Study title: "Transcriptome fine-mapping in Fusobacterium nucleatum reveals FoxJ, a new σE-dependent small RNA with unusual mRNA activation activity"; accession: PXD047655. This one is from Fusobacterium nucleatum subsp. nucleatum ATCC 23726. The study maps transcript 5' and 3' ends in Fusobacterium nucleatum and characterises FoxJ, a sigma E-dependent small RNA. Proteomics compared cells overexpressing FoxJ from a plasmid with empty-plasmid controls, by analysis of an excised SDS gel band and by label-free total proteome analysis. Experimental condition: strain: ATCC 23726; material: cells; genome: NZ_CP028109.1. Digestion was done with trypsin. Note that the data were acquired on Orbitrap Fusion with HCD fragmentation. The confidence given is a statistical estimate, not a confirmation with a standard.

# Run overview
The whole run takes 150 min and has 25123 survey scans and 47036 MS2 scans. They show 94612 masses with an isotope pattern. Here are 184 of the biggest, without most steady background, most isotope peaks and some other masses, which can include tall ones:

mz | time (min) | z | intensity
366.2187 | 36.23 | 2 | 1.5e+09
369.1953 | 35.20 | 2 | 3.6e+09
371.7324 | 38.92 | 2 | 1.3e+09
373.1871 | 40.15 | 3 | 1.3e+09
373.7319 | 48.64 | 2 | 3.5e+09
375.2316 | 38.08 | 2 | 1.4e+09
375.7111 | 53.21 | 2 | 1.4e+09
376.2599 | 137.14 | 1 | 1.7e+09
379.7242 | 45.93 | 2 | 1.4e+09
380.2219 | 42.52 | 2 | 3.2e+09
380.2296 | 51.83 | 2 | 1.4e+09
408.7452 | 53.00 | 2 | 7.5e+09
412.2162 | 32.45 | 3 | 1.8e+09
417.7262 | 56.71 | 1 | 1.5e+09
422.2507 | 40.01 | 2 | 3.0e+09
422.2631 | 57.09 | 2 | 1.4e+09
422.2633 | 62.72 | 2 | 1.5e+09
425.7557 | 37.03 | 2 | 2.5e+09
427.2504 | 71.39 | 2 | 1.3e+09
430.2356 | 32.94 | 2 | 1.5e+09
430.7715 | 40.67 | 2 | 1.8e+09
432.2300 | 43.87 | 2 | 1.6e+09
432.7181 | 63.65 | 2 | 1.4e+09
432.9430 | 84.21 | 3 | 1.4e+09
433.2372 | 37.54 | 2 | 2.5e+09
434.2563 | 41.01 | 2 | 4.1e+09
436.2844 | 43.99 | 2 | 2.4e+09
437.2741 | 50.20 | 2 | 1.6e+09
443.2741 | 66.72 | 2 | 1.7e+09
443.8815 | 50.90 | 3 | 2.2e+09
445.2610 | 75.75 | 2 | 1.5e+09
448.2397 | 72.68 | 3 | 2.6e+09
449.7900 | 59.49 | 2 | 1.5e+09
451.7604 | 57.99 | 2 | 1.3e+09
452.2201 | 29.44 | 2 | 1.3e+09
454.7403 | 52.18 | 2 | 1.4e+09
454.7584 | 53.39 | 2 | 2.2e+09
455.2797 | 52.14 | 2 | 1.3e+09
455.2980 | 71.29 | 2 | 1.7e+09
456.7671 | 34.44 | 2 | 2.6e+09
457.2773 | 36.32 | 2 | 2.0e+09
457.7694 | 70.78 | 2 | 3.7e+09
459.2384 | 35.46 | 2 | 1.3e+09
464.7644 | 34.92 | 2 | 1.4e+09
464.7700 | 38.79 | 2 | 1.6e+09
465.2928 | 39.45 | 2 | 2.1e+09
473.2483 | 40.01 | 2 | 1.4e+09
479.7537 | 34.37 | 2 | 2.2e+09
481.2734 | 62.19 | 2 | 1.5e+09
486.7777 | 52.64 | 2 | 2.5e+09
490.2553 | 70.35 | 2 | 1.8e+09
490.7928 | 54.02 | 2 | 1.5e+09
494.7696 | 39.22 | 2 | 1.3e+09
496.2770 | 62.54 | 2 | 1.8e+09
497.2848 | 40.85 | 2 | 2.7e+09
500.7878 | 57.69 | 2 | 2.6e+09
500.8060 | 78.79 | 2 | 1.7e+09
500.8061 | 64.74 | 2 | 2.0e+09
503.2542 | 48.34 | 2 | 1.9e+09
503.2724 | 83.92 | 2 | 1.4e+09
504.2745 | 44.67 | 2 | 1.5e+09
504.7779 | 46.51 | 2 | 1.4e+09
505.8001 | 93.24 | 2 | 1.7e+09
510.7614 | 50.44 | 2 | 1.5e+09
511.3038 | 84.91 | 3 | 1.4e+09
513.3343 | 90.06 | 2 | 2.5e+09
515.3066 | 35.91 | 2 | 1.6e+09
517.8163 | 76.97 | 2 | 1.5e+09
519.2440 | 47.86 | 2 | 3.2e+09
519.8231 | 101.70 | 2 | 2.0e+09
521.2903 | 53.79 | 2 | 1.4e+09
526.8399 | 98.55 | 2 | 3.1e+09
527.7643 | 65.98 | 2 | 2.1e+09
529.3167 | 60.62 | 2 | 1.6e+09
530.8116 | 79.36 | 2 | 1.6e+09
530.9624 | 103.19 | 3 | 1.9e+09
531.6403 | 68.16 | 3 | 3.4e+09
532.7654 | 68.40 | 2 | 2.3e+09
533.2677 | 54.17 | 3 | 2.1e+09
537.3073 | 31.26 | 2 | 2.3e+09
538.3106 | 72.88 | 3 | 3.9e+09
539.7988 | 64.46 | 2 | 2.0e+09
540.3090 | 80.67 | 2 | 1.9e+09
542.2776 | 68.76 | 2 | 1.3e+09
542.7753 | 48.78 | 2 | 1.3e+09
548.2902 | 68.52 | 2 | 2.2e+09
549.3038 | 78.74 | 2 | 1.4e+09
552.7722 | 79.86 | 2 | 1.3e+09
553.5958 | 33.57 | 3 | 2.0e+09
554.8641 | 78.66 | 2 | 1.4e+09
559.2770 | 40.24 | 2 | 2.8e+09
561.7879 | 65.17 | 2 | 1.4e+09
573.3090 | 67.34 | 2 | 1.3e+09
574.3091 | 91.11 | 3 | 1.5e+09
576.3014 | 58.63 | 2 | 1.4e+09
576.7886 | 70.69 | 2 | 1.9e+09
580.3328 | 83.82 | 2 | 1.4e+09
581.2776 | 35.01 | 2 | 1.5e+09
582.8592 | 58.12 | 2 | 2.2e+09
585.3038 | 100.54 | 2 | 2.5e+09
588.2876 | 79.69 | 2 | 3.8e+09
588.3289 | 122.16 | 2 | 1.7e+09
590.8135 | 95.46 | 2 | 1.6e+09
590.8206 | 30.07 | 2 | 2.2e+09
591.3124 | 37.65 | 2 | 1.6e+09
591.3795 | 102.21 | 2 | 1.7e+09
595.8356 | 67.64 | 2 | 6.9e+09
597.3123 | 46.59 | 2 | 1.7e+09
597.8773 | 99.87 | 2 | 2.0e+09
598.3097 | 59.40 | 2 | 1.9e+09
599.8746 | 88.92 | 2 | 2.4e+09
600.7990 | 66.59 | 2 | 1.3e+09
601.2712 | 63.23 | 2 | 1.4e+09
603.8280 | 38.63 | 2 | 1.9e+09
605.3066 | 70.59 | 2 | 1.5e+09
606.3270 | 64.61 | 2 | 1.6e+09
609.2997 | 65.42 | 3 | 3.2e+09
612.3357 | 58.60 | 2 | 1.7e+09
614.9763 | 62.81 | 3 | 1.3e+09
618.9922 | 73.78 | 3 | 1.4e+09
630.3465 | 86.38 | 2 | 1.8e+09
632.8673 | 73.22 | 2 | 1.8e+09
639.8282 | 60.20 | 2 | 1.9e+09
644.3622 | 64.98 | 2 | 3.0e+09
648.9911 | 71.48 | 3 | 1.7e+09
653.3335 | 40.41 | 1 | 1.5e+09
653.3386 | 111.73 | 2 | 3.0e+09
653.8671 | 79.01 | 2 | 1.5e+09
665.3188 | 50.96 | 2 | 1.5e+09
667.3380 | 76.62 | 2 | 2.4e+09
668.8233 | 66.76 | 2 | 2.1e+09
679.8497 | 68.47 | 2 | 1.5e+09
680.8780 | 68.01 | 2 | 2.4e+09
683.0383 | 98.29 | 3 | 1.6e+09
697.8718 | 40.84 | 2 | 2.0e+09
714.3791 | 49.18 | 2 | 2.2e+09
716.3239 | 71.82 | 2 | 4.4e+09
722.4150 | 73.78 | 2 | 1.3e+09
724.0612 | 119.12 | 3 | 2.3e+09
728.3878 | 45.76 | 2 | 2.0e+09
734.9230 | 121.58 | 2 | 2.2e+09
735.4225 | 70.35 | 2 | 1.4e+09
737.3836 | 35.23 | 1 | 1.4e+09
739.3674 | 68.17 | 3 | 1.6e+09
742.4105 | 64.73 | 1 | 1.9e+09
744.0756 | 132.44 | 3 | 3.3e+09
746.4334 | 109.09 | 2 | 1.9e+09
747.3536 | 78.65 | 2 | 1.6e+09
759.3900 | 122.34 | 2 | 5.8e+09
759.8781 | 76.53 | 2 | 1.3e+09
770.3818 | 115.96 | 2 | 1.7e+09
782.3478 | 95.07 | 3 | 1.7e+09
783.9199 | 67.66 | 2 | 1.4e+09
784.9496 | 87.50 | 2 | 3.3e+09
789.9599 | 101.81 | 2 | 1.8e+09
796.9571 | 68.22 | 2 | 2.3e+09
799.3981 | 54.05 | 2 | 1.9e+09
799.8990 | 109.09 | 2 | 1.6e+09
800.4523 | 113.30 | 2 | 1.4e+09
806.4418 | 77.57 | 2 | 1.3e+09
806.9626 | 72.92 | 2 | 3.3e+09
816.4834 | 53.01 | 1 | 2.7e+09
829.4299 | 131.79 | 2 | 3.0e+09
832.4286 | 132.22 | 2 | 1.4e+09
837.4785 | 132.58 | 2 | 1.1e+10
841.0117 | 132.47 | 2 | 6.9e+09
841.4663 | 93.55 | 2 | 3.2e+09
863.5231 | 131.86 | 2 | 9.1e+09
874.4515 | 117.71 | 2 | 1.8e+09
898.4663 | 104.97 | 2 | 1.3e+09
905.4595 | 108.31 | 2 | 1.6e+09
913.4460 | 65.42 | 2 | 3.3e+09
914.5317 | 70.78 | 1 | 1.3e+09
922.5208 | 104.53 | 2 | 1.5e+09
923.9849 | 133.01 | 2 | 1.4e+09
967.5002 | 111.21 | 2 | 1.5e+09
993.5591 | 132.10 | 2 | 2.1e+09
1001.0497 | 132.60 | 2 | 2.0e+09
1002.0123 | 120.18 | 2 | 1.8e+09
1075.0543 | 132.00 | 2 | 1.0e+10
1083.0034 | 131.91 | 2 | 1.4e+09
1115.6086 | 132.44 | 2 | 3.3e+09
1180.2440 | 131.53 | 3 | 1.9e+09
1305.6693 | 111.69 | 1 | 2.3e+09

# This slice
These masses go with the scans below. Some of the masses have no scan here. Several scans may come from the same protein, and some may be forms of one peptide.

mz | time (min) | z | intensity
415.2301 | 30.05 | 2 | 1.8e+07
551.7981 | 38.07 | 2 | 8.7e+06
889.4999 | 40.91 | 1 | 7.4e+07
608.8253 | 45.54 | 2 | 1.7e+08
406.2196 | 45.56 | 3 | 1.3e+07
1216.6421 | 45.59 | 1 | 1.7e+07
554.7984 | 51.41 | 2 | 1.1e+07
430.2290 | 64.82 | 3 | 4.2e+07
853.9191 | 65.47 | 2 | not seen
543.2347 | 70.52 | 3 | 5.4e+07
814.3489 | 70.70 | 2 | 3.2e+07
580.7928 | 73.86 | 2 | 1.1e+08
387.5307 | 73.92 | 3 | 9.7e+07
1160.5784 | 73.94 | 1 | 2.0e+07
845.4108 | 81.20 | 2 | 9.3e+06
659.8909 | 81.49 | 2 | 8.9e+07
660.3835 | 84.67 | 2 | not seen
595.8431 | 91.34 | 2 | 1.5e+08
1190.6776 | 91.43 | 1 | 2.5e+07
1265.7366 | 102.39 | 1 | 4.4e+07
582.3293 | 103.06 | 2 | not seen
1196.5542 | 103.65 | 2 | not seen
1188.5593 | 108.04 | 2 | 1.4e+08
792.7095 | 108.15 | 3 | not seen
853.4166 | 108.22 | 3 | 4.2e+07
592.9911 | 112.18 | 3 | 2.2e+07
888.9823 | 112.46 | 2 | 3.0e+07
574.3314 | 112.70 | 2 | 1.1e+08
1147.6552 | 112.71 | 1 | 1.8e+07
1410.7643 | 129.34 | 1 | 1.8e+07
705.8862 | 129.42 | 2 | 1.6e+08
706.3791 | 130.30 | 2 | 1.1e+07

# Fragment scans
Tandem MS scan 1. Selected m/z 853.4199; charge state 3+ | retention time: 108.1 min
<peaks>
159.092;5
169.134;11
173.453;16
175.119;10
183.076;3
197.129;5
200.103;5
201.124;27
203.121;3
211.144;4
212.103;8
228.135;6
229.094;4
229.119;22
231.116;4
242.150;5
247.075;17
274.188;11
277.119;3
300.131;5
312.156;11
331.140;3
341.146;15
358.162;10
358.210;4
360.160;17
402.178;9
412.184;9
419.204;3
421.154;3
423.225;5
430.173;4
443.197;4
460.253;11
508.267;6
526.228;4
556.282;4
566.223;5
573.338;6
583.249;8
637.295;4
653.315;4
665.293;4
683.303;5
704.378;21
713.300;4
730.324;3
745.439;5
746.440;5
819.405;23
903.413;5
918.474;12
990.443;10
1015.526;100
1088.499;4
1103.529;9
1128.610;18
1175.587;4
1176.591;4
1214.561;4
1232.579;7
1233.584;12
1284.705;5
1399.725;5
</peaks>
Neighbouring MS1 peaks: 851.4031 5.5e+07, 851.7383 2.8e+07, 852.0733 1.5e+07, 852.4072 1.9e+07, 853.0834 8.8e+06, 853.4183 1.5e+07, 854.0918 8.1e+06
Peptide candidates: {"GGNAFNSVPNEAN(deam)GVIPVDMLGEVR with an M+1 precursor": 0.80, "GGNAFN(deam)SVPNEANGVIPVDMLGEVR with an M+1 precursor": 0.05}
From: Putative dipeptidase (pepD2, D5RFX7)
Fragment ions, taking the likeliest candidate:
- y1+, 175.119
- y2+, 274.188
- y4+, 460.253
- y5+, 573.338
- y6+, 704.378
- y7+, 819.405
- y8+, 918.474
- y9+, 1015.526
- y9++, 508.267
- y10+, 1128.610
- y12+, 1284.705
- y13+, 1399.725
- b3+, 229.094
- b4+, 300.131
- b5-NH3+, 430.173
- b8-NH3+, 730.324
- internal VP-CO, 169.134
- internal VP, 197.129
- internal EV-CO, 201.124
- internal IP, 211.144
- internal PN, 212.103
- internal EV, 229.119
- internal DM, 247.075
- internal PVD, 312.156
- internal PNE, 341.146
- internal DML, 360.160
- internal PNEA, 412.184
- internal PVDM, 443.197
- internal PVDML, 556.282

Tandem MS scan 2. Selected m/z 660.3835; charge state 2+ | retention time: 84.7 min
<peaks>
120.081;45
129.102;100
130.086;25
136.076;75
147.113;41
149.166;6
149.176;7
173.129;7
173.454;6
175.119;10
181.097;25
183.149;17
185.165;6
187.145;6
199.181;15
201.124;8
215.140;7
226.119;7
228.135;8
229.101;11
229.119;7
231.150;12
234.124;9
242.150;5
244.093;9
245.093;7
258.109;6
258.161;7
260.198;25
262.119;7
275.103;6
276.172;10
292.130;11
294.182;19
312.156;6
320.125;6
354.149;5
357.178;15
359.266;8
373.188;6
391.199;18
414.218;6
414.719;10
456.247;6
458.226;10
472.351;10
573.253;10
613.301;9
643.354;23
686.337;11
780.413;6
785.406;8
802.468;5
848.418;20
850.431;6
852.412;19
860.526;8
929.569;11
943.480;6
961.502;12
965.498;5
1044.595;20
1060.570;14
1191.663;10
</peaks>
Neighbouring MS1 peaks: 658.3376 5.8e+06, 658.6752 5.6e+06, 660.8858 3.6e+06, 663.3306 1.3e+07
Peptide candidates: {"KFN(deam)TLQDLVIK": 0.99}
From: Putative dipeptidase (pepD2, D5RFX7)
Fragment ions:
- y1+, 147.113
- y2+, 260.198
- y3+, 359.266
- y4+, 472.351
- y8+, 929.569
- y9+, 1044.595
- y10+, 1191.663
- b2+, 276.172
- b3+, 391.199
- b7+, 848.418
- b8+, 961.502
- b9+, 1060.570
- y1-H2O+, 129.102
- y1-NH3+, 130.086
- b2-H2O+, 258.161
- b3-H2O+, 373.188
- internal LQD, 357.178
- internal QDLV, 456.247
- internal N(deam)TLQ, 458.226
- imm F, 120.081

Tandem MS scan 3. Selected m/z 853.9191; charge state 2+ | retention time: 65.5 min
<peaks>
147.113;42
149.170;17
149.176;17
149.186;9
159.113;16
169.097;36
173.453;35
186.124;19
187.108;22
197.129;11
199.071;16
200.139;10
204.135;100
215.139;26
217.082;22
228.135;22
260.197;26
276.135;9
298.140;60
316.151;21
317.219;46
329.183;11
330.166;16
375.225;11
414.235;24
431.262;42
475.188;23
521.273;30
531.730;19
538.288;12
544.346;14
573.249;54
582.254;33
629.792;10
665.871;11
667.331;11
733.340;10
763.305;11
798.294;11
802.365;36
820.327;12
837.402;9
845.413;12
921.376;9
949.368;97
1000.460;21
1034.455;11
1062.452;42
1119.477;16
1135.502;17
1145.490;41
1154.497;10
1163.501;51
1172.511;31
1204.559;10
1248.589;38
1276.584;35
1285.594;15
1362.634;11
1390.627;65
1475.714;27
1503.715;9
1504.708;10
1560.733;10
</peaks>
Peptide candidates: {"C(cam)TDRETGELTLNLGK": 0.99}
From: Putative dipeptidase (pepD2, D5RFX7)
Fragment ions:
- y1+, 147.113
- y2+, 204.135
- y3+, 317.219
- y4+, 431.262
- y5+, 544.346
- y12++, 665.871
- b6+, 763.305
- b7+, 820.327
- b8+, 949.368
- b8++, 475.188
- b9+, 1062.452
- b9++, 531.730
- b10+, 1163.501
- b10++, 582.254
- b11+, 1276.584
- b12+, 1390.627
- b13+, 1503.715
- b14+, 1560.733
- y2-H2O+, 186.124
- y2-NH3+, 187.108
- y4-NH3+, 414.235
- b10-H2O+, 1145.490
- b10-H2O++, 573.249
- b11-H2O++, 629.792
- a8+, 921.376
- a9+, 1034.455
- a10+, 1135.502
- a11+, 1248.589
- a12+, 1362.634
- a13+, 1475.714
- prec-NH3++, 845.413
- internal LT-H2O, 197.129
- internal TD-H2O, 199.071
- internal LN-CO, 200.139
- internal LT, 215.139
- internal TD, 217.082
- internal LN, 228.135
- internal TLN, 329.183
- b13+ 13C, 1504.708

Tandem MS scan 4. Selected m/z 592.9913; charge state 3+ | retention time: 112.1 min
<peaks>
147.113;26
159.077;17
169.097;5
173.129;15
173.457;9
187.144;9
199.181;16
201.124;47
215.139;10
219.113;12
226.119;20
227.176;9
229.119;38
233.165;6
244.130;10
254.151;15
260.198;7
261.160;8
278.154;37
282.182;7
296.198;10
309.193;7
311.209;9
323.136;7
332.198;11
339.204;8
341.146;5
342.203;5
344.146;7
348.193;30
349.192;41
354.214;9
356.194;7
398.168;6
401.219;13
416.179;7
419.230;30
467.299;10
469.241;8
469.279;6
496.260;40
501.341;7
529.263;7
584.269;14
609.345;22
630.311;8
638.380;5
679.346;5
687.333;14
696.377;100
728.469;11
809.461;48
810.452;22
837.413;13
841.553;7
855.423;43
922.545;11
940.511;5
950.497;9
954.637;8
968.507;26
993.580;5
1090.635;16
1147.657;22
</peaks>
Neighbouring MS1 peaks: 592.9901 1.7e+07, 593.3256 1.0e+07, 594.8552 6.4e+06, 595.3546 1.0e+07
Peptide candidates: {"GTLDDKGPAIISLFAMK": 0.99}
From: Putative dipeptidase (pepD2, D5RFX7)
Fragment ions:
- y1+, 147.113
- y2+, 278.154
- y3+, 349.192
- y4+, 496.260
- y5+, 609.345
- y6+, 696.377
- y7+, 809.461
- y8+, 922.545
- y9+, 993.580
- y10+, 1090.635
- y11+, 1147.657
- y12++, 638.380
- b2+, 159.077
- b6+, 630.311
- b7+, 687.333
- b9+, 855.423
- b10+, 968.507
- y6-NH3+, 679.346
- b3-H2O+, 254.151
- b9-H2O+, 837.413
- b10-H2O+, 950.497
- a10+, 940.511
- internal PA, 169.097
- internal IS-CO, 173.129
- internal TL-CO, 187.144
- internal II-CO, 199.181
- internal IS, 201.124
- internal TL, 215.139
- internal FA, 219.113
- internal GPA, 226.119
- internal II, 227.176
- internal LD, 229.119
- internal LF-CO, 233.165
- internal DK, 244.130
- internal LF, 261.160
- internal PAI, 282.182
- internal LFA, 332.198
- internal GPAI, 339.204
- internal LDD, 344.146
- internal SLF, 348.193
- internal KGPA, 354.214
- internal DDKG, 416.179
- internal SLFA, 419.230

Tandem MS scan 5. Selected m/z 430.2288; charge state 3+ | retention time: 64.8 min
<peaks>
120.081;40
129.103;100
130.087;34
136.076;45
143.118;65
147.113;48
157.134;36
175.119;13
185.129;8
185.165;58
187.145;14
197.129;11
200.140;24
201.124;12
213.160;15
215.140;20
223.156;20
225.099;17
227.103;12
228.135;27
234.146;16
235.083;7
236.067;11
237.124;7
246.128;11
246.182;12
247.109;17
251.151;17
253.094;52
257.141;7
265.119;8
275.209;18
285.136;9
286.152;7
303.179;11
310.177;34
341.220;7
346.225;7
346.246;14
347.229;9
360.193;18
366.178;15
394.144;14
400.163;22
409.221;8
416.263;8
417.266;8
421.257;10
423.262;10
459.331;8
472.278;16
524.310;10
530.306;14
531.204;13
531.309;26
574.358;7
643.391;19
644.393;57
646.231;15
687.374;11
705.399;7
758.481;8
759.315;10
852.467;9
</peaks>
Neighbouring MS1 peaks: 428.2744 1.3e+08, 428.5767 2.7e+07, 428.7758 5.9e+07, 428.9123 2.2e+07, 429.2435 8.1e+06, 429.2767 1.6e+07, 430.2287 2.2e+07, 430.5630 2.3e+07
Peptide candidates: {"ALDHFMDLAKK": 0.99}
From: Putative dipeptidase (pepD2, D5RFX7)
Fragment ions:
- y1+, 147.113
- y2+, 275.209
- y3+, 346.246
- y4+, 459.331
- y5+, 574.358
- y6+, 705.399
- y7+, 852.467
- b2+, 185.129
- y1-H2O+, 129.103
- y1-NH3+, 130.087
- a2+, 157.134
- imm F, 120.081

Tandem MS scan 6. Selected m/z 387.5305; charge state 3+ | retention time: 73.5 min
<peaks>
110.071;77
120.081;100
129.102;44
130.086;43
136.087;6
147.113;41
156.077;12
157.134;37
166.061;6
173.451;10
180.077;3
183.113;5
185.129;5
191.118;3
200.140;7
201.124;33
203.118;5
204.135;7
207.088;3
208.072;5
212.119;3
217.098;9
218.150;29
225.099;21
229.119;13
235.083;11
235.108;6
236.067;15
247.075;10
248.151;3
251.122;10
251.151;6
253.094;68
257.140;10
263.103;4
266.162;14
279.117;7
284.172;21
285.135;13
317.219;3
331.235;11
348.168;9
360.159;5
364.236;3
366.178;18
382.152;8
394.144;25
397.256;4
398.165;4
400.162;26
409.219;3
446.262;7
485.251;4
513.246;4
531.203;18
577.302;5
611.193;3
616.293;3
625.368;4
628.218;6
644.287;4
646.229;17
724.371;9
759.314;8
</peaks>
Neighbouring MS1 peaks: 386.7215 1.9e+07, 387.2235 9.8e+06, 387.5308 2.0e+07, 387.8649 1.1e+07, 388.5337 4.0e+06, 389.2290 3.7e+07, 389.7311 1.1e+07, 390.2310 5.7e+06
Against scan 5, this peptide measures about 128.09 Da lighter. Recurring here: that scan's b2+ and y1+. Moved by the same mass: that scan's y3+ to 218.150 (y2+ here), y4+ to 331.235 (y3+ here), y5+ to 446.262 (y4+ here), y6+ to 577.302 (y5+ here), y7+ to 724.371 (y6+ here).
Peptide candidates: {"ALDHFMDLAK": 0.99}
From: Putative dipeptidase (pepD2, D5RFX7)
Fragment ions:
- y1+, 147.113
- y2+, 218.150
- y3+, 331.235
- y4+, 446.262
- y5+, 577.302
- y6+, 724.371
- b2+, 185.129
- y1-H2O+, 129.102
- y1-NH3+, 130.086
- y2-H2O+, 200.140
- y2-NH3+, 201.124
- a2+, 157.134
- internal DH-CO, 225.099
- internal LD, 229.119
- internal MD, 247.075
- internal FM-CO, 251.122
- internal DH, 253.094
- internal HF-CO, 257.140
- internal FM, 279.117
- internal HF, 285.135
- internal MDL, 360.159
- internal LDH, 366.178
- internal FMD, 394.144
- internal DHF, 400.162
- internal LDHF, 513.246
- internal DHFM, 531.203
- imm H, 110.071
- imm F, 120.081

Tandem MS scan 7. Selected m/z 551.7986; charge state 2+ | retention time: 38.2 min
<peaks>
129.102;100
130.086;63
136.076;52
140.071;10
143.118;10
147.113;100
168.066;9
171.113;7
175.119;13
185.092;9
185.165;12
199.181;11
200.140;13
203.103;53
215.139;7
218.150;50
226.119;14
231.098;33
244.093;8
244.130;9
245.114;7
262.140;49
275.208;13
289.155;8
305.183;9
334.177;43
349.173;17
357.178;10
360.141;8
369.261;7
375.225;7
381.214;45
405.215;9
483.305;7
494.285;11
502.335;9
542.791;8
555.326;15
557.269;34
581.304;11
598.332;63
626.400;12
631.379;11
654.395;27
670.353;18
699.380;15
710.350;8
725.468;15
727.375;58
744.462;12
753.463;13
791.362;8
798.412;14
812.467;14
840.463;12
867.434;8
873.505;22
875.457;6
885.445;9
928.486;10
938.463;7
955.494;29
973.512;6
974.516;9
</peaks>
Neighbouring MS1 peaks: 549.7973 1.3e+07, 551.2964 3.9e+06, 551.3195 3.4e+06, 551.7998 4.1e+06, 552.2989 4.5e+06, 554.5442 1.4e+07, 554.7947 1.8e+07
Peptide candidates: {"DGRIDIQSAK": 0.99}
From: Dihydrodipicolinate synthetase family (dapA, D5RB61)
Fragment ions:
- y1+, 147.113
- y2+, 218.150
- y3+, 305.183
- y9++, 494.285
- b5+, 557.269
- b6+, 670.353
- b7+, 798.412
- b8+, 885.445
- y1-H2O+, 129.102
- y1-NH3+, 130.086
- y2-H2O+, 200.140
- b8-H2O+, 867.434
- b9-H2O+, 938.463
- prec-H2O++, 542.791
- internal DIQ, 357.178
Likely also present: TEELENLKK (2+), giving b2+ 231.098, y2+ 275.208, b3+ 360.141, y4+ 502.335, y5+ 631.379, y6+ 744.462, y7+ 873.505

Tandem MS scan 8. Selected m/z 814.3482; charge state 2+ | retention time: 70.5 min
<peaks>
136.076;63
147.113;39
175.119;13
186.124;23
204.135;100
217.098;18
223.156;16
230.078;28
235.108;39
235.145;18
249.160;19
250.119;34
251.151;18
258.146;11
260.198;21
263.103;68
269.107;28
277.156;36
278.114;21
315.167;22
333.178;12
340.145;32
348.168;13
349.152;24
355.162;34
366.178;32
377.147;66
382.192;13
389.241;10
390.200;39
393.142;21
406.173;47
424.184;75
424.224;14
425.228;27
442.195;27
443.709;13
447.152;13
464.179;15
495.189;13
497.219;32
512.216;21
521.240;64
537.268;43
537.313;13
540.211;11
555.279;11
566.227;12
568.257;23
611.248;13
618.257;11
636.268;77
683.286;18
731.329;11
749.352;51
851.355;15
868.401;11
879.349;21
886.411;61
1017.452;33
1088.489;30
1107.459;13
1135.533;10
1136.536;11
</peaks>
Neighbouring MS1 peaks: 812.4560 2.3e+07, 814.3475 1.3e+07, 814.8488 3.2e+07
Peptide candidates: {"FDNYAMHIDMGEGK": 0.99}
From: Putative dipeptidase (pepD2, D5RFX7)
Fragment ions:
- y1+, 147.113
- y2+, 204.135
- y3+, 333.178
- y4+, 390.200
- y5+, 521.240
- y6+, 636.268
- y7+, 749.352
- y8+, 886.411
- y8++, 443.709
- y9+, 1017.452
- y10+, 1088.489
- b2+, 263.103
- b3+, 377.147
- b4+, 540.211
- b5+, 611.248
- b7+, 879.349
- b9+, 1107.459
- y2-H2O+, 186.124
- y3-H2O+, 315.167
- y6-H2O+, 618.257
- y7-H2O++, 366.178
- y8-H2O+, 868.401
- a2+, 235.108
- a3+, 349.152
- a4+, 512.216
- a7+, 851.355
- internal HI-CO, 223.156
- internal DN, 230.078
- internal NY-CO, 250.119
- internal HI, 251.151
- internal MH, 269.107
- internal NY, 278.114
- internal AMH, 340.145
- internal MHI, 382.192
- internal DNY, 393.142
- internal DNYA, 464.179
- internal MHID, 497.219
- imm Y, 136.076

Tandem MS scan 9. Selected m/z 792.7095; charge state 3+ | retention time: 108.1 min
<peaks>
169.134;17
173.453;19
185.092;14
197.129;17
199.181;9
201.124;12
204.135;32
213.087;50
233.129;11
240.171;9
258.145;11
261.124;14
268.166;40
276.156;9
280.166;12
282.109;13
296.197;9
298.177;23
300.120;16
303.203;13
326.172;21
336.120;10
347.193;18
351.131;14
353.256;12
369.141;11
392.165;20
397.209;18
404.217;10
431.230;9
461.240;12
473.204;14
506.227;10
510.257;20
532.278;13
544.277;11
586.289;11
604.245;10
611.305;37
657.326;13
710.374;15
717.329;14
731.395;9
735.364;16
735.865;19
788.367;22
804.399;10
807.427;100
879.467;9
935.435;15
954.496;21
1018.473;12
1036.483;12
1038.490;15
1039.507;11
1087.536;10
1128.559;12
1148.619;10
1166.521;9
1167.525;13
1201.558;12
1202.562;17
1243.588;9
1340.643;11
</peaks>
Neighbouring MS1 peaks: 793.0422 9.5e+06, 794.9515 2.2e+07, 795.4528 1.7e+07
Peptide candidates: {"MPYPDIAFTPDSSFPVTYAEK": 0.99}
From: Putative dipeptidase (pepD2, D5RFX7)
Fragment ions:
- y2+, 276.156
- y3+, 347.193
- y4+, 510.257
- y5+, 611.305
- y6+, 710.374
- y7+, 807.427
- y7++, 404.217
- y8+, 954.496
- y10+, 1128.559
- y11+, 1243.588
- y12+, 1340.643
- b3+, 392.165
- b5+, 604.245
- b6+, 717.329
- b7+, 788.367
- b8+, 935.435
- b9+, 1036.483
- y2-H2O+, 258.145
- b9-H2O+, 1018.473
- internal PVT-H2O, 280.166
- internal PDS-H2O, 282.109
- internal PVT, 298.177
- internal PDS, 300.120
- internal PDI, 326.172
- internal PDIA, 397.209
- internal SFPV, 431.230
- internal PVTY, 461.240
- internal PYPD, 473.204
- internal PVTYA, 532.278
- internal PDIAF, 544.277
- internal PYPDI, 586.289
- internal PYPDIA, 657.326

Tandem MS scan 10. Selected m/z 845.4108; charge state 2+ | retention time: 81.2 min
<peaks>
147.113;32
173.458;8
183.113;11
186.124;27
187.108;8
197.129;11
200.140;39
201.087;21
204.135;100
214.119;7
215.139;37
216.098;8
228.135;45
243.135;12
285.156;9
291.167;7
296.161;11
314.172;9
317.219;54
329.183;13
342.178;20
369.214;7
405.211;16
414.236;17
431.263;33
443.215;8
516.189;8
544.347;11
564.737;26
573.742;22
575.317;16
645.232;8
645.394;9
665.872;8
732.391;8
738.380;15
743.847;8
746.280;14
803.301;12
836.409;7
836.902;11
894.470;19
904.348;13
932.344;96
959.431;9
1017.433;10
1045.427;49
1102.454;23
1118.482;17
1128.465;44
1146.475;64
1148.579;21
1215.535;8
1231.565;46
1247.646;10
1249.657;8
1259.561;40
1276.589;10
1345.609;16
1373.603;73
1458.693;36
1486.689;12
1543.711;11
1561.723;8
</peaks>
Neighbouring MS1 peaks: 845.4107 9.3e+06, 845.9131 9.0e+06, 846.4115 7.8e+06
Against scan 3, the neutral mass is about 17.02 Da lighter. Recurring here: scan 3's y1+, y2+, y3+, y4+, y5+ and y12++. Moved by the same mass: scan 3's b6+ to 746.280, b7+ to 803.301, b8+ to 932.344, b9+ to 1045.427, b10+ to 1146.475.
Peptide candidates: {"C(pyrocam)TDRETGELTLNLGK": 0.70}
From: Putative dipeptidase (pepD2, D5RFX7), if the peptide is right
Fragment ions:
- y1+, 147.113
- y2+, 204.135
- y3+, 317.219
- y4+, 431.263
- y5+, 544.347
- y6+, 645.394
- y12++, 665.872
- b4+, 516.189
- b5+, 645.232
- b6+, 746.280
- b7+, 803.301
- b8+, 932.344
- b9+, 1045.427
- b10+, 1146.475
- b10++, 573.742
- b11+, 1259.561
- b12+, 1373.603
- b13+, 1486.689
- b13++, 743.847
- b14+, 1543.711
- y2-H2O+, 186.124
- y2-NH3+, 187.108
- y4-NH3+, 414.236
- b10-H2O+, 1128.465
- b10-H2O++, 564.737
- a8+, 904.348
- a9+, 1017.433
- a10+, 1118.482
- a11+, 1231.565
- a12+, 1345.609
- a13+, 1458.693
- prec-H2O++, 836.409
- prec-NH3++, 836.902
- internal LT-H2O, 197.129
- internal LN-CO, 200.140
- internal LT, 215.139
- internal LN, 228.135
- internal EL, 243.135
- internal NLG, 285.156
- internal TLN, 329.183

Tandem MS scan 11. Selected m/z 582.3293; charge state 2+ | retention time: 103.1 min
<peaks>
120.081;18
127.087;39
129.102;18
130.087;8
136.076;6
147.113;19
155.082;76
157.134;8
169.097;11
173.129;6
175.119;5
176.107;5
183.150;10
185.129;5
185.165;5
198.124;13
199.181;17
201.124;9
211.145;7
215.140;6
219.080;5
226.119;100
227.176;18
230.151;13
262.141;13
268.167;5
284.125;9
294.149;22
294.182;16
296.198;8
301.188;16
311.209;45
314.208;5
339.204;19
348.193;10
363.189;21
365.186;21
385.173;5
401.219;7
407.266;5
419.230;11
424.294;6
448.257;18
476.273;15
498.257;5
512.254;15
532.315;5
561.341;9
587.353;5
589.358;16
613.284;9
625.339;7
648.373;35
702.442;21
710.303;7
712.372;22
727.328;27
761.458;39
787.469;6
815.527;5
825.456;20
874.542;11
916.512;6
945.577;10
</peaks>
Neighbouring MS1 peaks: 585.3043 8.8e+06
Peptide candidates: {"GPAIISLFAM(ox)K": 0.99}
From: Putative dipeptidase (pepD2, D5RFX7)
Fragment ions:
- y1+, 147.113
- y2+, 294.149
- y3+, 365.186
- y4+, 512.254
- y5+, 625.339
- y6+, 712.372
- y7+, 825.456
- b2+, 155.082
- b3+, 226.119
- b4+, 339.204
- y1-H2O+, 129.102
- y1-NH3+, 130.087
- y2-CH4SO+, 230.151
- y3-CH4SO+, 301.188
- y4-CH4SO+, 448.257
- y5-CH4SO+, 561.341
- y6-CH4SO+, 648.373
- y7-CH4SO+, 761.458
- y8-CH4SO+, 874.542
- y9-CH4SO+, 945.577
- a2+, 127.087
- a3+, 198.124
- a4+, 311.209
- internal AI-CO, 157.134
- internal PA, 169.097
- internal IS-CO, 173.129
- internal AI, 185.129
- internal II-CO, 199.181
- internal IS, 201.124
- internal AM(ox), 219.080
- internal II, 227.176
- internal IIS-H2O, 296.198
- internal IIS, 314.208
- internal SLF, 348.193
- internal SLFA, 419.230
- imm F, 120.081

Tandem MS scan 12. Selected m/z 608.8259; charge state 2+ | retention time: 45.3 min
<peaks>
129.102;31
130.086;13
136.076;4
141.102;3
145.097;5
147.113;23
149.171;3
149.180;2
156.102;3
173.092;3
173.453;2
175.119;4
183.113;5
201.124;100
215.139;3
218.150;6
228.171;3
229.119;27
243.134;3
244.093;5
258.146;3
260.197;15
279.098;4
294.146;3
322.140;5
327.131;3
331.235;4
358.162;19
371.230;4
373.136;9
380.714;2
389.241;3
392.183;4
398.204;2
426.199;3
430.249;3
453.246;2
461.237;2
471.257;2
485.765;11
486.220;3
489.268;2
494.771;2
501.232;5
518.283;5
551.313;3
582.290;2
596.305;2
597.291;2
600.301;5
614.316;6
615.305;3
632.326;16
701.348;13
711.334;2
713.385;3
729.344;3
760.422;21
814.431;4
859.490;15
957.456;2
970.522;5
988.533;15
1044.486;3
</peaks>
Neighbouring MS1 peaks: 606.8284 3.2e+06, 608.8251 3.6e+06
Peptide candidates: {"DIEVKNEELK": 0.99}
From: Putative dipeptidase (pepD2, D5RFX7)
Fragment ions:
- y1+, 147.113
- y2+, 260.197
- y3+, 389.241
- y4+, 518.283
- y5+, 632.326
- y6+, 760.422
- y6++, 380.714
- y7+, 859.490
- y7++, 430.249
- y8+, 988.533
- y8++, 494.771
- y9++, 551.313
- b2+, 229.119
- b3+, 358.162
- b8+, 957.456
- y1-H2O+, 129.102
- y1-NH3+, 130.086
- y3-H2O+, 371.230
- y5-H2O+, 614.316
- y5-NH3+, 615.305
- y8-H2O+, 970.522
- y8-H2O++, 485.765
- a2+, 201.124
- internal IE-CO, 215.139
- internal VK, 228.171
- internal IE, 243.134
- internal NE, 244.093
- internal NEE, 373.136
- internal EVKN, 471.257
- internal NEEL, 486.220
- internal KNEE, 501.232

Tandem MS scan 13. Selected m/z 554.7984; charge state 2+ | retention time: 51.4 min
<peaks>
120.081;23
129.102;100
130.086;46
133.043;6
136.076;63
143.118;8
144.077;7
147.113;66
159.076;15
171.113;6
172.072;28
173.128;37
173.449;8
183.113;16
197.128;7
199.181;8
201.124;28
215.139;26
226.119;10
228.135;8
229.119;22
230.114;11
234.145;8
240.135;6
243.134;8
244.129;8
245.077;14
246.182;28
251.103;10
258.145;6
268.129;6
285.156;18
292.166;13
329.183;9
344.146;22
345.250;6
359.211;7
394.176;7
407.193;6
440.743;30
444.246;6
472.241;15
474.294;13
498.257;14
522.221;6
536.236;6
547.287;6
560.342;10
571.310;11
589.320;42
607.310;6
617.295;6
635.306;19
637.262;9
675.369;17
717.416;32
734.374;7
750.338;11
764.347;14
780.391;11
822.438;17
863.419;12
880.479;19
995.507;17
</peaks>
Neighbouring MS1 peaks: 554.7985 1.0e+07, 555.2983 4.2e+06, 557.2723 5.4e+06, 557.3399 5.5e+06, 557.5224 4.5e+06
Peptide candidates: {"LDYKDEVVK": 0.99}
From: Putative dipeptidase (pepD2, D5RFX7)
Fragment ions:
- y1+, 147.113
- y2+, 246.182
- y3+, 345.250
- y4+, 474.294
- y5+, 589.320
- y6+, 717.416
- y6++, 359.211
- y7+, 880.479
- y7++, 440.743
- y8+, 995.507
- y8++, 498.257
- b2+, 229.119
- b5+, 635.306
- b6+, 764.347
- b7+, 863.419
- y1-H2O+, 129.102
- y1-NH3+, 130.086
- y5-H2O+, 571.310
- b5-H2O+, 617.295
- a2+, 201.124
- a5+, 607.310
- internal KD, 244.129
- internal DE, 245.077
- internal YK, 292.166
- internal DEV, 344.146
- internal DYK, 407.193
- internal KDEV, 472.241
- internal DYKD, 522.221
- internal YKDE, 536.236
- imm Y, 136.076

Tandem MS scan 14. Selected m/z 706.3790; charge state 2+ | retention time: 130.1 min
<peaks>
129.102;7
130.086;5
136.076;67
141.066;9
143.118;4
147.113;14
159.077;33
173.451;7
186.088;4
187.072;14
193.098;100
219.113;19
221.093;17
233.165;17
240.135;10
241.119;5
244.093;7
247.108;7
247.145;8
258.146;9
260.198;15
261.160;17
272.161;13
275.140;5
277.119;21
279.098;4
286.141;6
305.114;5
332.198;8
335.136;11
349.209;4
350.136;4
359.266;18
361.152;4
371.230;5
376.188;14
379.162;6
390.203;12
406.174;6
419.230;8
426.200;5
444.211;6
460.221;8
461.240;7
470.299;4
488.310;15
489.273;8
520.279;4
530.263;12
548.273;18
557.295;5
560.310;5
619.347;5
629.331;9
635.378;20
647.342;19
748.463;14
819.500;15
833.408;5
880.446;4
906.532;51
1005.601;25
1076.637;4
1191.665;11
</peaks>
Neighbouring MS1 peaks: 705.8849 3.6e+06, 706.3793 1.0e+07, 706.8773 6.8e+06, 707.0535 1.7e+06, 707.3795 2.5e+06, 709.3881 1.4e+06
Peptide candidates: {"GYNAVSALFEVLK with an M+1 precursor": 0.60, "GYN(deam)AVSALFEVLK": 0.25}
A deamidated peptide is hard to tell from a heavier isotope of the unmodified one.
From: Putative dipeptidase (pepD2, D5RFX7)
Fragment ions, taking the likeliest candidate:
- y1+, 147.113
- y2+, 260.198
- y3+, 359.266
- y4+, 488.310
- y5+, 635.378
- y6+, 748.463
- y7+, 819.500
- y8+, 906.532
- y9+, 1005.601
- y10+, 1076.637
- b2+, 221.093
- b3+, 335.136
- b4+, 406.174
- y1-H2O+, 129.102
- y1-NH3+, 130.086
- y4-H2O+, 470.299
- a2+, 193.098
- internal SA-H2O, 141.066
- internal SA, 159.077
- internal NA, 186.088
- internal LF-CO, 233.165
- internal AVS-H2O, 240.135
- internal AVS, 258.146
- internal LF, 261.160
- internal SAL, 272.161
- internal FE, 277.119
- internal ALF, 332.198
- internal VSAL, 371.230
- internal FEV, 376.188
- internal LFE, 390.203
- internal SALF, 419.230
- internal ALFE, 461.240
- internal LFEV, 489.273
- imm Y, 136.076

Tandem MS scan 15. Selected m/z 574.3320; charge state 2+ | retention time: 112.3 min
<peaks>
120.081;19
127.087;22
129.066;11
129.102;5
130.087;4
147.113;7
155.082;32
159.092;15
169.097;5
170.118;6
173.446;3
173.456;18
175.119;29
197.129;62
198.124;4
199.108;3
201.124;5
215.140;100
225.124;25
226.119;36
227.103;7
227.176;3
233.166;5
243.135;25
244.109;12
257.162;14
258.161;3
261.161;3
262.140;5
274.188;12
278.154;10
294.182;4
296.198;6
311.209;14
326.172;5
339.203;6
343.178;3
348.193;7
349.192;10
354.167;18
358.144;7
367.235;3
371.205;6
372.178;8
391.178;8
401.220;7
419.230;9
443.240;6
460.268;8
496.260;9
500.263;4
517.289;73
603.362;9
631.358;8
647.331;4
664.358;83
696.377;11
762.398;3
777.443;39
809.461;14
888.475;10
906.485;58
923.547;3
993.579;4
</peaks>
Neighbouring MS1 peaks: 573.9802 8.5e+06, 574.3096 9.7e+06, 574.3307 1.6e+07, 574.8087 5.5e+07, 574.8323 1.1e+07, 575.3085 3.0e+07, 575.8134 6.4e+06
Compared with scan 11, the neutral mass is about 15.99 Da lighter. Recurring here: that scan's b2+, b3+, b4+ and y1+. Shifted by that mass: that scan's y2+ to 278.154, y3+ to 349.192, y4+ to 496.260, y6+ to 696.377, y7+ to 809.461.
Peptide candidates: {"GPAIISLFAMK": 0.99}
From: Putative dipeptidase (pepD2, D5RFX7)
Fragment ions:
- y1+, 147.113
- y2+, 278.154
- y3+, 349.192
- y4+, 496.260
- y6+, 696.377
- y7+, 809.461
- y9+, 993.579
- b2+, 155.082
- b3+, 226.119
- b4+, 339.203
- y1-H2O+, 129.102
- y1-NH3+, 130.087
- a2+, 127.087
- a3+, 198.124
- a4+, 311.209
- imm F, 120.081
Likely also present: EIELFGWVR (2+), giving y1+ 175.119, b2+ 243.135, y2+ 274.188, b3+ 372.178, y3+ 460.268, y4+ 517.289, y5+ 664.358, y6+ 777.443, y7+ 906.485

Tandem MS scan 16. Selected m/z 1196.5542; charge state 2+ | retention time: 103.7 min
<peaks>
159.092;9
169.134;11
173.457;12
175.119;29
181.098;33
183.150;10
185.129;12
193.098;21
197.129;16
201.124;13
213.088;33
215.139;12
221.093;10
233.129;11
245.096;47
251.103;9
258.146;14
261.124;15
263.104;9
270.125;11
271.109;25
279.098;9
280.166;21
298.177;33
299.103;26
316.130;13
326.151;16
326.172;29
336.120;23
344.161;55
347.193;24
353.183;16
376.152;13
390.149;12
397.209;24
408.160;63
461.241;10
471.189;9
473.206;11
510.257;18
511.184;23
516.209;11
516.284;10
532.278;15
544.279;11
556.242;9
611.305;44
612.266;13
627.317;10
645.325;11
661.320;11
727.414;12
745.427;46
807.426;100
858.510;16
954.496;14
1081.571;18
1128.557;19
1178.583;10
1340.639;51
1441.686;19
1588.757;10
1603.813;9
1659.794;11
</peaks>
Compared with scan 9, the neutral mass is about 15.99 Da heavier. Shared peaks include that scan's y3+, y4+, y5+, y7+, y8+, y10+ and y12+. Moved by the same mass: scan 9's b3+ to 408.160.
Peptide candidates: {"M(ox)PYPDIAFTPDSSFPVTYAEK": 0.99}
From: Putative dipeptidase (pepD2, D5RFX7)
Fragment ions:
- y3+, 347.193
- y4+, 510.257
- y5+, 611.305
- y7+, 807.426
- y8+, 954.496
- y10+, 1128.557
- y12+, 1340.639
- y13+, 1441.686
- y14+, 1588.757
- y15+, 1659.794
- b2+, 245.096
- b3+, 408.160
- y2-H2O+, 258.146
- b2-CH4SO+, 181.098
- b3-CH4SO+, 344.161
- b3-H2O+, 390.149
- b5-CH4SO+, 556.242
- internal PVT-H2O, 280.166
- internal PVT, 298.177
- internal PDI, 326.172
- internal YPD, 376.152
- internal PDIA, 397.209
- internal PVTY, 461.241
- internal PYPD, 473.206
- internal PVTYA, 532.278
- internal PDIAF, 544.279
- internal PDIAFT, 645.325
- internal PVTYAE, 661.320

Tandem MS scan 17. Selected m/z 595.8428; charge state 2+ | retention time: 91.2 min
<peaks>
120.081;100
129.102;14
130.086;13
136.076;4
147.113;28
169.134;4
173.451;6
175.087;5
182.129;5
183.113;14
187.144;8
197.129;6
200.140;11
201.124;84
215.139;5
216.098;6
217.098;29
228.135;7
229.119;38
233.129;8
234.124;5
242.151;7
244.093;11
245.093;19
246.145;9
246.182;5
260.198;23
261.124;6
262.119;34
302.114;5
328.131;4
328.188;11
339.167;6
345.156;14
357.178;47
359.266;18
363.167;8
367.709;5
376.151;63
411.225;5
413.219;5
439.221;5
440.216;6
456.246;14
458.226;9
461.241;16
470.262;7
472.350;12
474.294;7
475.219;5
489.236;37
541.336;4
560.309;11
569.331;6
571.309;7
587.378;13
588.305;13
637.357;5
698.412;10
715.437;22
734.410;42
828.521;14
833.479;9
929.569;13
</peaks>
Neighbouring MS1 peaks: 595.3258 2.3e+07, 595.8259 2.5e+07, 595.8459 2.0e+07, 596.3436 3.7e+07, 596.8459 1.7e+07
Compared with scan 2, the neutral mass is about 129.08 Da lighter. Recurring here: scan 2's y1+, y2+, y3+, y4+ and y8+. Moved by the same mass: that scan's b3+ to 262.119 (b2+ here).
Peptide candidates: {"FNTLQDLVIK": 0.99}
From: Putative dipeptidase (pepD2, D5RFX7)
Fragment ions:
- y1+, 147.113
- y2+, 260.198
- y3+, 359.266
- y4+, 472.350
- y5+, 587.378
- y6+, 715.437
- y7+, 828.521
- y8+, 929.569
- b2+, 262.119
- b3+, 363.167
- y1-H2O+, 129.102
- y1-NH3+, 130.086
- y6-NH3+, 698.412
- b2-NH3+, 245.093
- b3-H2O+, 345.156
- a2+, 234.124
- internal DLV, 328.188
- internal LQD, 357.178
- internal QDLV, 456.246
- internal TLQD, 458.226
- internal LQDL, 470.262
- imm F, 120.081

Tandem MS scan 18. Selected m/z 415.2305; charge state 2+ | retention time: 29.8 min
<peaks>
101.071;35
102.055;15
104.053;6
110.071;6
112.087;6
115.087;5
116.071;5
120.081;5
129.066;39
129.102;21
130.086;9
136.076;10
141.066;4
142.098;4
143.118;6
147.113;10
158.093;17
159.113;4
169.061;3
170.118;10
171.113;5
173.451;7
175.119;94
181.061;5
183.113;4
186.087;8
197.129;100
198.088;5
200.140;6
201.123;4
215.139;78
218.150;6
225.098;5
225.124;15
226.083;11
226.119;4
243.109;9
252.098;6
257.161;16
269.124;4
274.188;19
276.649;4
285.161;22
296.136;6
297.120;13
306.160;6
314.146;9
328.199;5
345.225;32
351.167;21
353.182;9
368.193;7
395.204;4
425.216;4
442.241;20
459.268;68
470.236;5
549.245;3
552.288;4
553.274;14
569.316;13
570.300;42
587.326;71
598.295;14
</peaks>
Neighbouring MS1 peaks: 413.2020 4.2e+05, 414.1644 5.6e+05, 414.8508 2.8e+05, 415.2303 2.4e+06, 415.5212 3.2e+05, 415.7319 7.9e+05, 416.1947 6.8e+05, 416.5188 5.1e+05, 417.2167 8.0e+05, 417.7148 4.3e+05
Peptide candidates: {"EIQNAVR": 0.99}
From: Putative dipeptidase (pepD2, D5RFX7)
Fragment ions:
- y1+, 175.119
- y2+, 274.188
- y3+, 345.225
- y4+, 459.268
- y5+, 587.326
- y1-NH3+, 158.093
- y2-NH3+, 257.161
- y3-NH3+, 328.199
- y4-NH3+, 442.241
- y5-NH3+, 570.300
- b2-H2O+, 225.124
- b3-H2O+, 353.182
- a1+, 102.055
- a2+, 215.139
- internal AV-CO, 143.118
- internal AV, 171.113
- internal NA, 186.087
- internal QN, 243.109
- internal QNA, 314.146
- imm Q, 101.071
- imm R-NH3, 112.087

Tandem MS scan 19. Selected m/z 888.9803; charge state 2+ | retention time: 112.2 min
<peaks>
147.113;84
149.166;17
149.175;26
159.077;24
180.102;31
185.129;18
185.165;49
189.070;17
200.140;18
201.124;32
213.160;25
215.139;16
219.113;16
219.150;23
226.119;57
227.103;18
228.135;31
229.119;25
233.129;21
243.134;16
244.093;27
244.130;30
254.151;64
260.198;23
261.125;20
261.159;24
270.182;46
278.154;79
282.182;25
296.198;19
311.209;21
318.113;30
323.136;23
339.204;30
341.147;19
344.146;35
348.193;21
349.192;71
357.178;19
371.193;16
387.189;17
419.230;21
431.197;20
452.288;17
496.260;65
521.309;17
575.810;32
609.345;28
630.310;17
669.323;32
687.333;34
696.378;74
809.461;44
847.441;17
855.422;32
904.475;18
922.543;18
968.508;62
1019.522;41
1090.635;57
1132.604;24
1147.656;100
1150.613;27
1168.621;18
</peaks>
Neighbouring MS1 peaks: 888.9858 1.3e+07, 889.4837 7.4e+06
Same neutral mass as scan 4, at another charge and at about the same time. Recurring here: scan 4's y3+, y4+, y5+, y6+, y7+, y8+, y10+ and y11+.
Peptide candidates: {"GTLDDKGPAIISLFAMK": 0.99}
From: Putative dipeptidase (pepD2, D5RFX7)
Fragment ions:
- y1+, 147.113
- y2+, 278.154
- y3+, 349.192
- y4+, 496.260
- y5+, 609.345
- y6+, 696.378
- y7+, 809.461
- y8+, 922.543
- y10+, 1090.635
- y11+, 1147.656
- b2+, 159.077
- b4+, 387.189
- b6+, 630.310
- b7+, 687.333
- b9+, 855.422
- b10+, 968.508
- b12+, 1168.621
- y2-NH3+, 261.125
- b3-H2O+, 254.151
- b7-H2O+, 669.323
- b12-H2O+, 1150.613
- b12-H2O++, 575.810
- internal AI, 185.129
- internal IS, 201.124
- internal TL, 215.139
- internal FA, 219.113
- internal GPA, 226.119
- internal LD, 229.119
- internal DK, 244.130
- internal LF, 261.159
- internal PAI, 282.182
- internal GPAI, 339.204
- internal LDD, 344.146
- internal SLF, 348.193
- internal SLFA, 419.230
Likely also present: VIGMELITAC(cam)QAIDLK (2+), giving b2+ 213.160, y2+ 260.198, b3+ 270.182, y7+ 847.441, y9+ 1019.522, y10+ 1132.604

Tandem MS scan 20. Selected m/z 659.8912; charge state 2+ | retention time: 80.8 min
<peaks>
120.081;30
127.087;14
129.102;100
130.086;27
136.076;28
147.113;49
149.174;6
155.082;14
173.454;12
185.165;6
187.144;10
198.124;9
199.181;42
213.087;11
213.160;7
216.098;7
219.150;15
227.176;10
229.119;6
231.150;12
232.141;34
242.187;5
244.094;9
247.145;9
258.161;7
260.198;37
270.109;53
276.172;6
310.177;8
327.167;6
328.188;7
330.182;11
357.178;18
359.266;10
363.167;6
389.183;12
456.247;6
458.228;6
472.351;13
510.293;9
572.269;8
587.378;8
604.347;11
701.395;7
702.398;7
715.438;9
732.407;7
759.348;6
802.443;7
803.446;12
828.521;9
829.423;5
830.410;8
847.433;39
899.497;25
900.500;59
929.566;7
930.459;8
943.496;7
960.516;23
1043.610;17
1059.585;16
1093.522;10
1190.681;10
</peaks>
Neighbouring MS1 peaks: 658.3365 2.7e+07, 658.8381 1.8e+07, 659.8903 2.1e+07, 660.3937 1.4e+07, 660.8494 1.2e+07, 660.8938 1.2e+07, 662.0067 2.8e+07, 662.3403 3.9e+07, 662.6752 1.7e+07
Relative to scan 2, the neutral mass is about 0.98 Da lighter. Shared peaks include that scan's b2+, y1+, y2+, y3+, y4+ and y8+. Shifted by that mass: scan 2's b7+ to 847.433, b8+ to 960.516, b9+ to 1059.585, y9+ to 1043.610, y10+ to 1190.681.
Peptide candidates: {"KFNTLQDLVIK": 0.99}
From: Putative dipeptidase (pepD2, D5RFX7)
Fragment ions:
- y1+, 147.113
- y2+, 260.198
- y3+, 359.266
- y4+, 472.351
- y5+, 587.378
- y6+, 715.438
- y7+, 828.521
- y8+, 929.566
- y9+, 1043.610
- y10+, 1190.681
- b2+, 276.172
- b5+, 604.347
- b6+, 732.407
- b7+, 847.433
- b8+, 960.516
- b9+, 1059.585
- y1-H2O+, 129.102
- y1-NH3+, 130.086
- y2-H2O+, 242.187
- b2-H2O+, 258.161
- b7-H2O+, 829.423
- b7-NH3+, 830.410
- b8-NH3+, 943.496
- internal DLV, 328.188
- internal LQD, 357.178
- internal FNT, 363.167
- internal QDLV, 456.247
- internal TLQD, 458.228
- imm F, 120.081

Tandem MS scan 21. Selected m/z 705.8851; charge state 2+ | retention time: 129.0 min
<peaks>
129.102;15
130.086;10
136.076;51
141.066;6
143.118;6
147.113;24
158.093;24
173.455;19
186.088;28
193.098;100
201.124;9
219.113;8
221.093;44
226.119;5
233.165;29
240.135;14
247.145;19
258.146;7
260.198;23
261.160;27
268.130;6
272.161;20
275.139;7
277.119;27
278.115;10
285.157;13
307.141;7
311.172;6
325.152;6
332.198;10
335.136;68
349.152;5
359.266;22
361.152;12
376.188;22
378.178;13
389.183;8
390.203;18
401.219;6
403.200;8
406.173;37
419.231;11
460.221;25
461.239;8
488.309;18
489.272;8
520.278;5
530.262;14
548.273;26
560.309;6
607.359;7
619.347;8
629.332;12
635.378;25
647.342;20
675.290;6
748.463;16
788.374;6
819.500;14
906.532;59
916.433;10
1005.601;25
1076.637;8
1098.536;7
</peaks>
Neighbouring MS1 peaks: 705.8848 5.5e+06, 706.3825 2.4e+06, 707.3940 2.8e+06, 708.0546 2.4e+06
Peptide candidates: {"GYNAVSALFEVLK": 0.99}
From: Putative dipeptidase (pepD2, D5RFX7)
Fragment ions:
- y1+, 147.113
- y2+, 260.198
- y3+, 359.266
- y4+, 488.309
- y5+, 635.378
- y6+, 748.463
- y7+, 819.500
- y8+, 906.532
- y9+, 1005.601
- y10+, 1076.637
- b2+, 221.093
- b3+, 335.136
- b4+, 406.173
- y1-H2O+, 129.102
- y1-NH3+, 130.086
- a2+, 193.098
- a3+, 307.141
- a4+, 378.178
- internal NA-CO, 158.093
- internal NA, 186.088
- internal LF-CO, 233.165
- internal AVS-H2O, 240.135
- internal AVS, 258.146
- internal LF, 261.160
- internal SAL, 272.161
- internal FE, 277.119
- internal YN, 278.115
- internal NAV, 285.157
- internal ALF, 332.198
- internal YNA, 349.152
- internal FEV, 376.188
- internal LFE, 390.203
- internal SALF, 419.231
- internal ALFE, 461.239
- internal LFEV, 489.272
- imm Y, 136.076

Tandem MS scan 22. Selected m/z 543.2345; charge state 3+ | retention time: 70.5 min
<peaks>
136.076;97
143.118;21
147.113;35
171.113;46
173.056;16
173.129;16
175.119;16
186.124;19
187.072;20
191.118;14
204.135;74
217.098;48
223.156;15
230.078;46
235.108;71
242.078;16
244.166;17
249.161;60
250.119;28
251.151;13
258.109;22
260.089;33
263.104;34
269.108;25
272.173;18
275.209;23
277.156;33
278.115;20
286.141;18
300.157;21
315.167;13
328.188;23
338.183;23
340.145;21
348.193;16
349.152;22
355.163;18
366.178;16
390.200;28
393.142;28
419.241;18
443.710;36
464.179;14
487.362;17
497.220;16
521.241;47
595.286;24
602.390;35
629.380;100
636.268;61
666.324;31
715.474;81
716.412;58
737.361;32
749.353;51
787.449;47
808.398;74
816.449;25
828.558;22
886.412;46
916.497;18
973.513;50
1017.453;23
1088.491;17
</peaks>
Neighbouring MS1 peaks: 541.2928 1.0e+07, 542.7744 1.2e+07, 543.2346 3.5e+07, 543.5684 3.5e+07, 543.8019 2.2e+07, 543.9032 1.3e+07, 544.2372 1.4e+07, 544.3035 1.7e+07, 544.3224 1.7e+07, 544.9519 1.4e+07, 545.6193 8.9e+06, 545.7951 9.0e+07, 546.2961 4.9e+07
Same neutral mass as scan 8, at another charge and at about the same time. The peaks in common include that scan's y4+, y5+, y6+, y7+, y8+, y8++, y9+ and y10+.
Peptide candidates: {"FDNYAMHIDMGEGK": 0.99}
From: Putative dipeptidase (pepD2, D5RFX7)
Fragment ions:
- y1+, 147.113
- y2+, 204.135
- y4+, 390.200
- y5+, 521.241
- y6+, 636.268
- y7+, 749.353
- y8+, 886.412
- y8++, 443.710
- y9+, 1017.453
- y10+, 1088.491
- b2+, 263.104
- y2-H2O+, 186.124
- y3-H2O+, 315.167
- y7-H2O++, 366.178
- a2+, 235.108
- a3+, 349.152
- internal AMH, 340.145
- internal DNY, 393.142
- internal DNYA, 464.179
- internal MHID, 497.220
- imm Y, 136.076
Likely also present: LGEASPIFPR (2+), giving b2+ 171.113, y1+ 175.119, y2+ 272.173, b3+ 300.157, y3+ 419.241, y5+ 629.380, y6+ 716.412, y7+ 787.449, y8+ 916.497, y9+ 973.513

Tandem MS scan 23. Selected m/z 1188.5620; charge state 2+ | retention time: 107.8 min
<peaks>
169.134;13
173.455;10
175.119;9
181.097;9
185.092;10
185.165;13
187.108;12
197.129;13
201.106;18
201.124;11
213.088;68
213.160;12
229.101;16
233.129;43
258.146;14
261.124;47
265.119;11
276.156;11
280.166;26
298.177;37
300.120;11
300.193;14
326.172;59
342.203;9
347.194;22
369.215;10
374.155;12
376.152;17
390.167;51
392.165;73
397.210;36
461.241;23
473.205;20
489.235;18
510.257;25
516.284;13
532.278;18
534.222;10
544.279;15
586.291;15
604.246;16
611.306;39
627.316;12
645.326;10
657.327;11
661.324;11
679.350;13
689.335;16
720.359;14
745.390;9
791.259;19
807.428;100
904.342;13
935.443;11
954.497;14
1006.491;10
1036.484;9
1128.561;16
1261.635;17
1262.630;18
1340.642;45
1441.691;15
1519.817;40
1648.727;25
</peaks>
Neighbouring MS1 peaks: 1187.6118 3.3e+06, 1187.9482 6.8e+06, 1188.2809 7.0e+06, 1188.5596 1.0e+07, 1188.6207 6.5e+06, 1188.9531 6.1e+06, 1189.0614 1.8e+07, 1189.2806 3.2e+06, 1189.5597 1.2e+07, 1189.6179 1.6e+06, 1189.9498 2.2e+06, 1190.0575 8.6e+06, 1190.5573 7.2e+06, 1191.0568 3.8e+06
The same neutral mass as scan 9, in a different charge state and at about the same time. Recurring here: that scan's y2+, y3+, y4+, y5+, y7+, y8+, y10+ and y12+.
Peptide candidates: {"MPYPDIAFTPDSSFPVTYAEK": 0.99}
From: Putative dipeptidase (pepD2, D5RFX7)
Fragment ions:
- y2+, 276.156
- y3+, 347.194
- y4+, 510.257
- y5+, 611.306
- y7+, 807.428
- y8+, 954.497
- y10+, 1128.561
- y12+, 1340.642
- y13+, 1441.691
- b2+, 229.101
- b3+, 392.165
- b5+, 604.246
- b8+, 935.443
- b9+, 1036.484
- y2-H2O+, 258.146
- b3-H2O+, 374.155
- b15-H2O+, 1648.727
- a2+, 201.106
- internal PVT-H2O, 280.166
- internal PVT, 298.177
- internal PDS, 300.120
- internal PDI, 326.172
- internal YPD, 376.152
- internal PDIA, 397.210
- internal PVTY, 461.241
- internal PYPD, 473.205
- internal YPDI, 489.235
- internal PVTYA, 532.278
- internal PDSSF, 534.222
- internal PDIAF, 544.279
- internal PYPDI, 586.291
- internal PDIAFT, 645.326
- internal PYPDIA, 657.327
- internal PVTYAE, 661.324

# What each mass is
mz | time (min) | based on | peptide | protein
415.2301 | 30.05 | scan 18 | EIQNAVR | pepD2
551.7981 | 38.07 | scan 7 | DGRIDIQSAK | dapA
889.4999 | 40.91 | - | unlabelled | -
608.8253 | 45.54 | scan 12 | DIEVKNEELK | pepD2
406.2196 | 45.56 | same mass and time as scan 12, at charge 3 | DIEVKNEELK | pepD2
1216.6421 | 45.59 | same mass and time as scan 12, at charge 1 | DIEVKNEELK | pepD2
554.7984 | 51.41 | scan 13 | LDYKDEVVK | pepD2
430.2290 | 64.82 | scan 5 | ALDHFMDLAKK | pepD2
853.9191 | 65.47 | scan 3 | C(cam)TDRETGELTLNLGK | pepD2
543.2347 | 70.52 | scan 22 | FDNYAMHIDMGEGK | pepD2
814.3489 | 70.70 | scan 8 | FDNYAMHIDMGEGK | pepD2
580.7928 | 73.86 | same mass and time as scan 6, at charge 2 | ALDHFMDLAK | pepD2
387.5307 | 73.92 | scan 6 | ALDHFMDLAK | pepD2
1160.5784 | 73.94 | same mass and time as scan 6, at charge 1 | ALDHFMDLAK | pepD2
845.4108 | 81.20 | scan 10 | C(pyrocam)TDRETGELTLNLGK (uncertain) | pepD2, if the peptide is right
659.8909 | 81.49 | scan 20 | KFNTLQDLVIK | pepD2
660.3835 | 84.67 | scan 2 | KFN(deam)TLQDLVIK | pepD2
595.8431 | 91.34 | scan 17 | FNTLQDLVIK | pepD2
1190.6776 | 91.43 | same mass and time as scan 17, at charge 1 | FNTLQDLVIK | pepD2
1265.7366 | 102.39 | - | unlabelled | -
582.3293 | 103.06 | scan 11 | GPAIISLFAM(ox)K | pepD2
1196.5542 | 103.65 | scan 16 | M(ox)PYPDIAFTPDSSFPVTYAEK | pepD2
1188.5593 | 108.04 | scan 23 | MPYPDIAFTPDSSFPVTYAEK | pepD2
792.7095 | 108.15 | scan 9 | MPYPDIAFTPDSSFPVTYAEK | pepD2
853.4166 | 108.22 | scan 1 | GGNAFNSVPNEAN(deam)GVIPVDMLGEVR with an M+1 precursor (uncertain) | pepD2
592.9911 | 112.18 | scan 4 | GTLDDKGPAIISLFAMK | pepD2
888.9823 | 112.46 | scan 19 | GTLDDKGPAIISLFAMK | pepD2
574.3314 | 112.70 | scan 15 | GPAIISLFAMK | pepD2
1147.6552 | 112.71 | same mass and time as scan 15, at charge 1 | GPAIISLFAMK | pepD2
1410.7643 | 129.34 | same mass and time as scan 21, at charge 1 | GYNAVSALFEVLK | pepD2
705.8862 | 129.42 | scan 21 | GYNAVSALFEVLK | pepD2
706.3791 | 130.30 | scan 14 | GYNAVSALFEVLK with an M+1 precursor (uncertain) | pepD2

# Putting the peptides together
- Scans 1, 2, 3, 4, 5, 6, 8, 9, 11, 12, 13, 14, 15, 16, 17, 18, 19, 20, 21, 22 and 23: 14 peptides of Putative dipeptidase (pepD2, D5RFX7). These scans cover residues 8-23, 44-54, 62-75, 111-127, 164-184, 194-229, 260-282 and 305-319 of its 452 residues. Scan 10 may belong here too.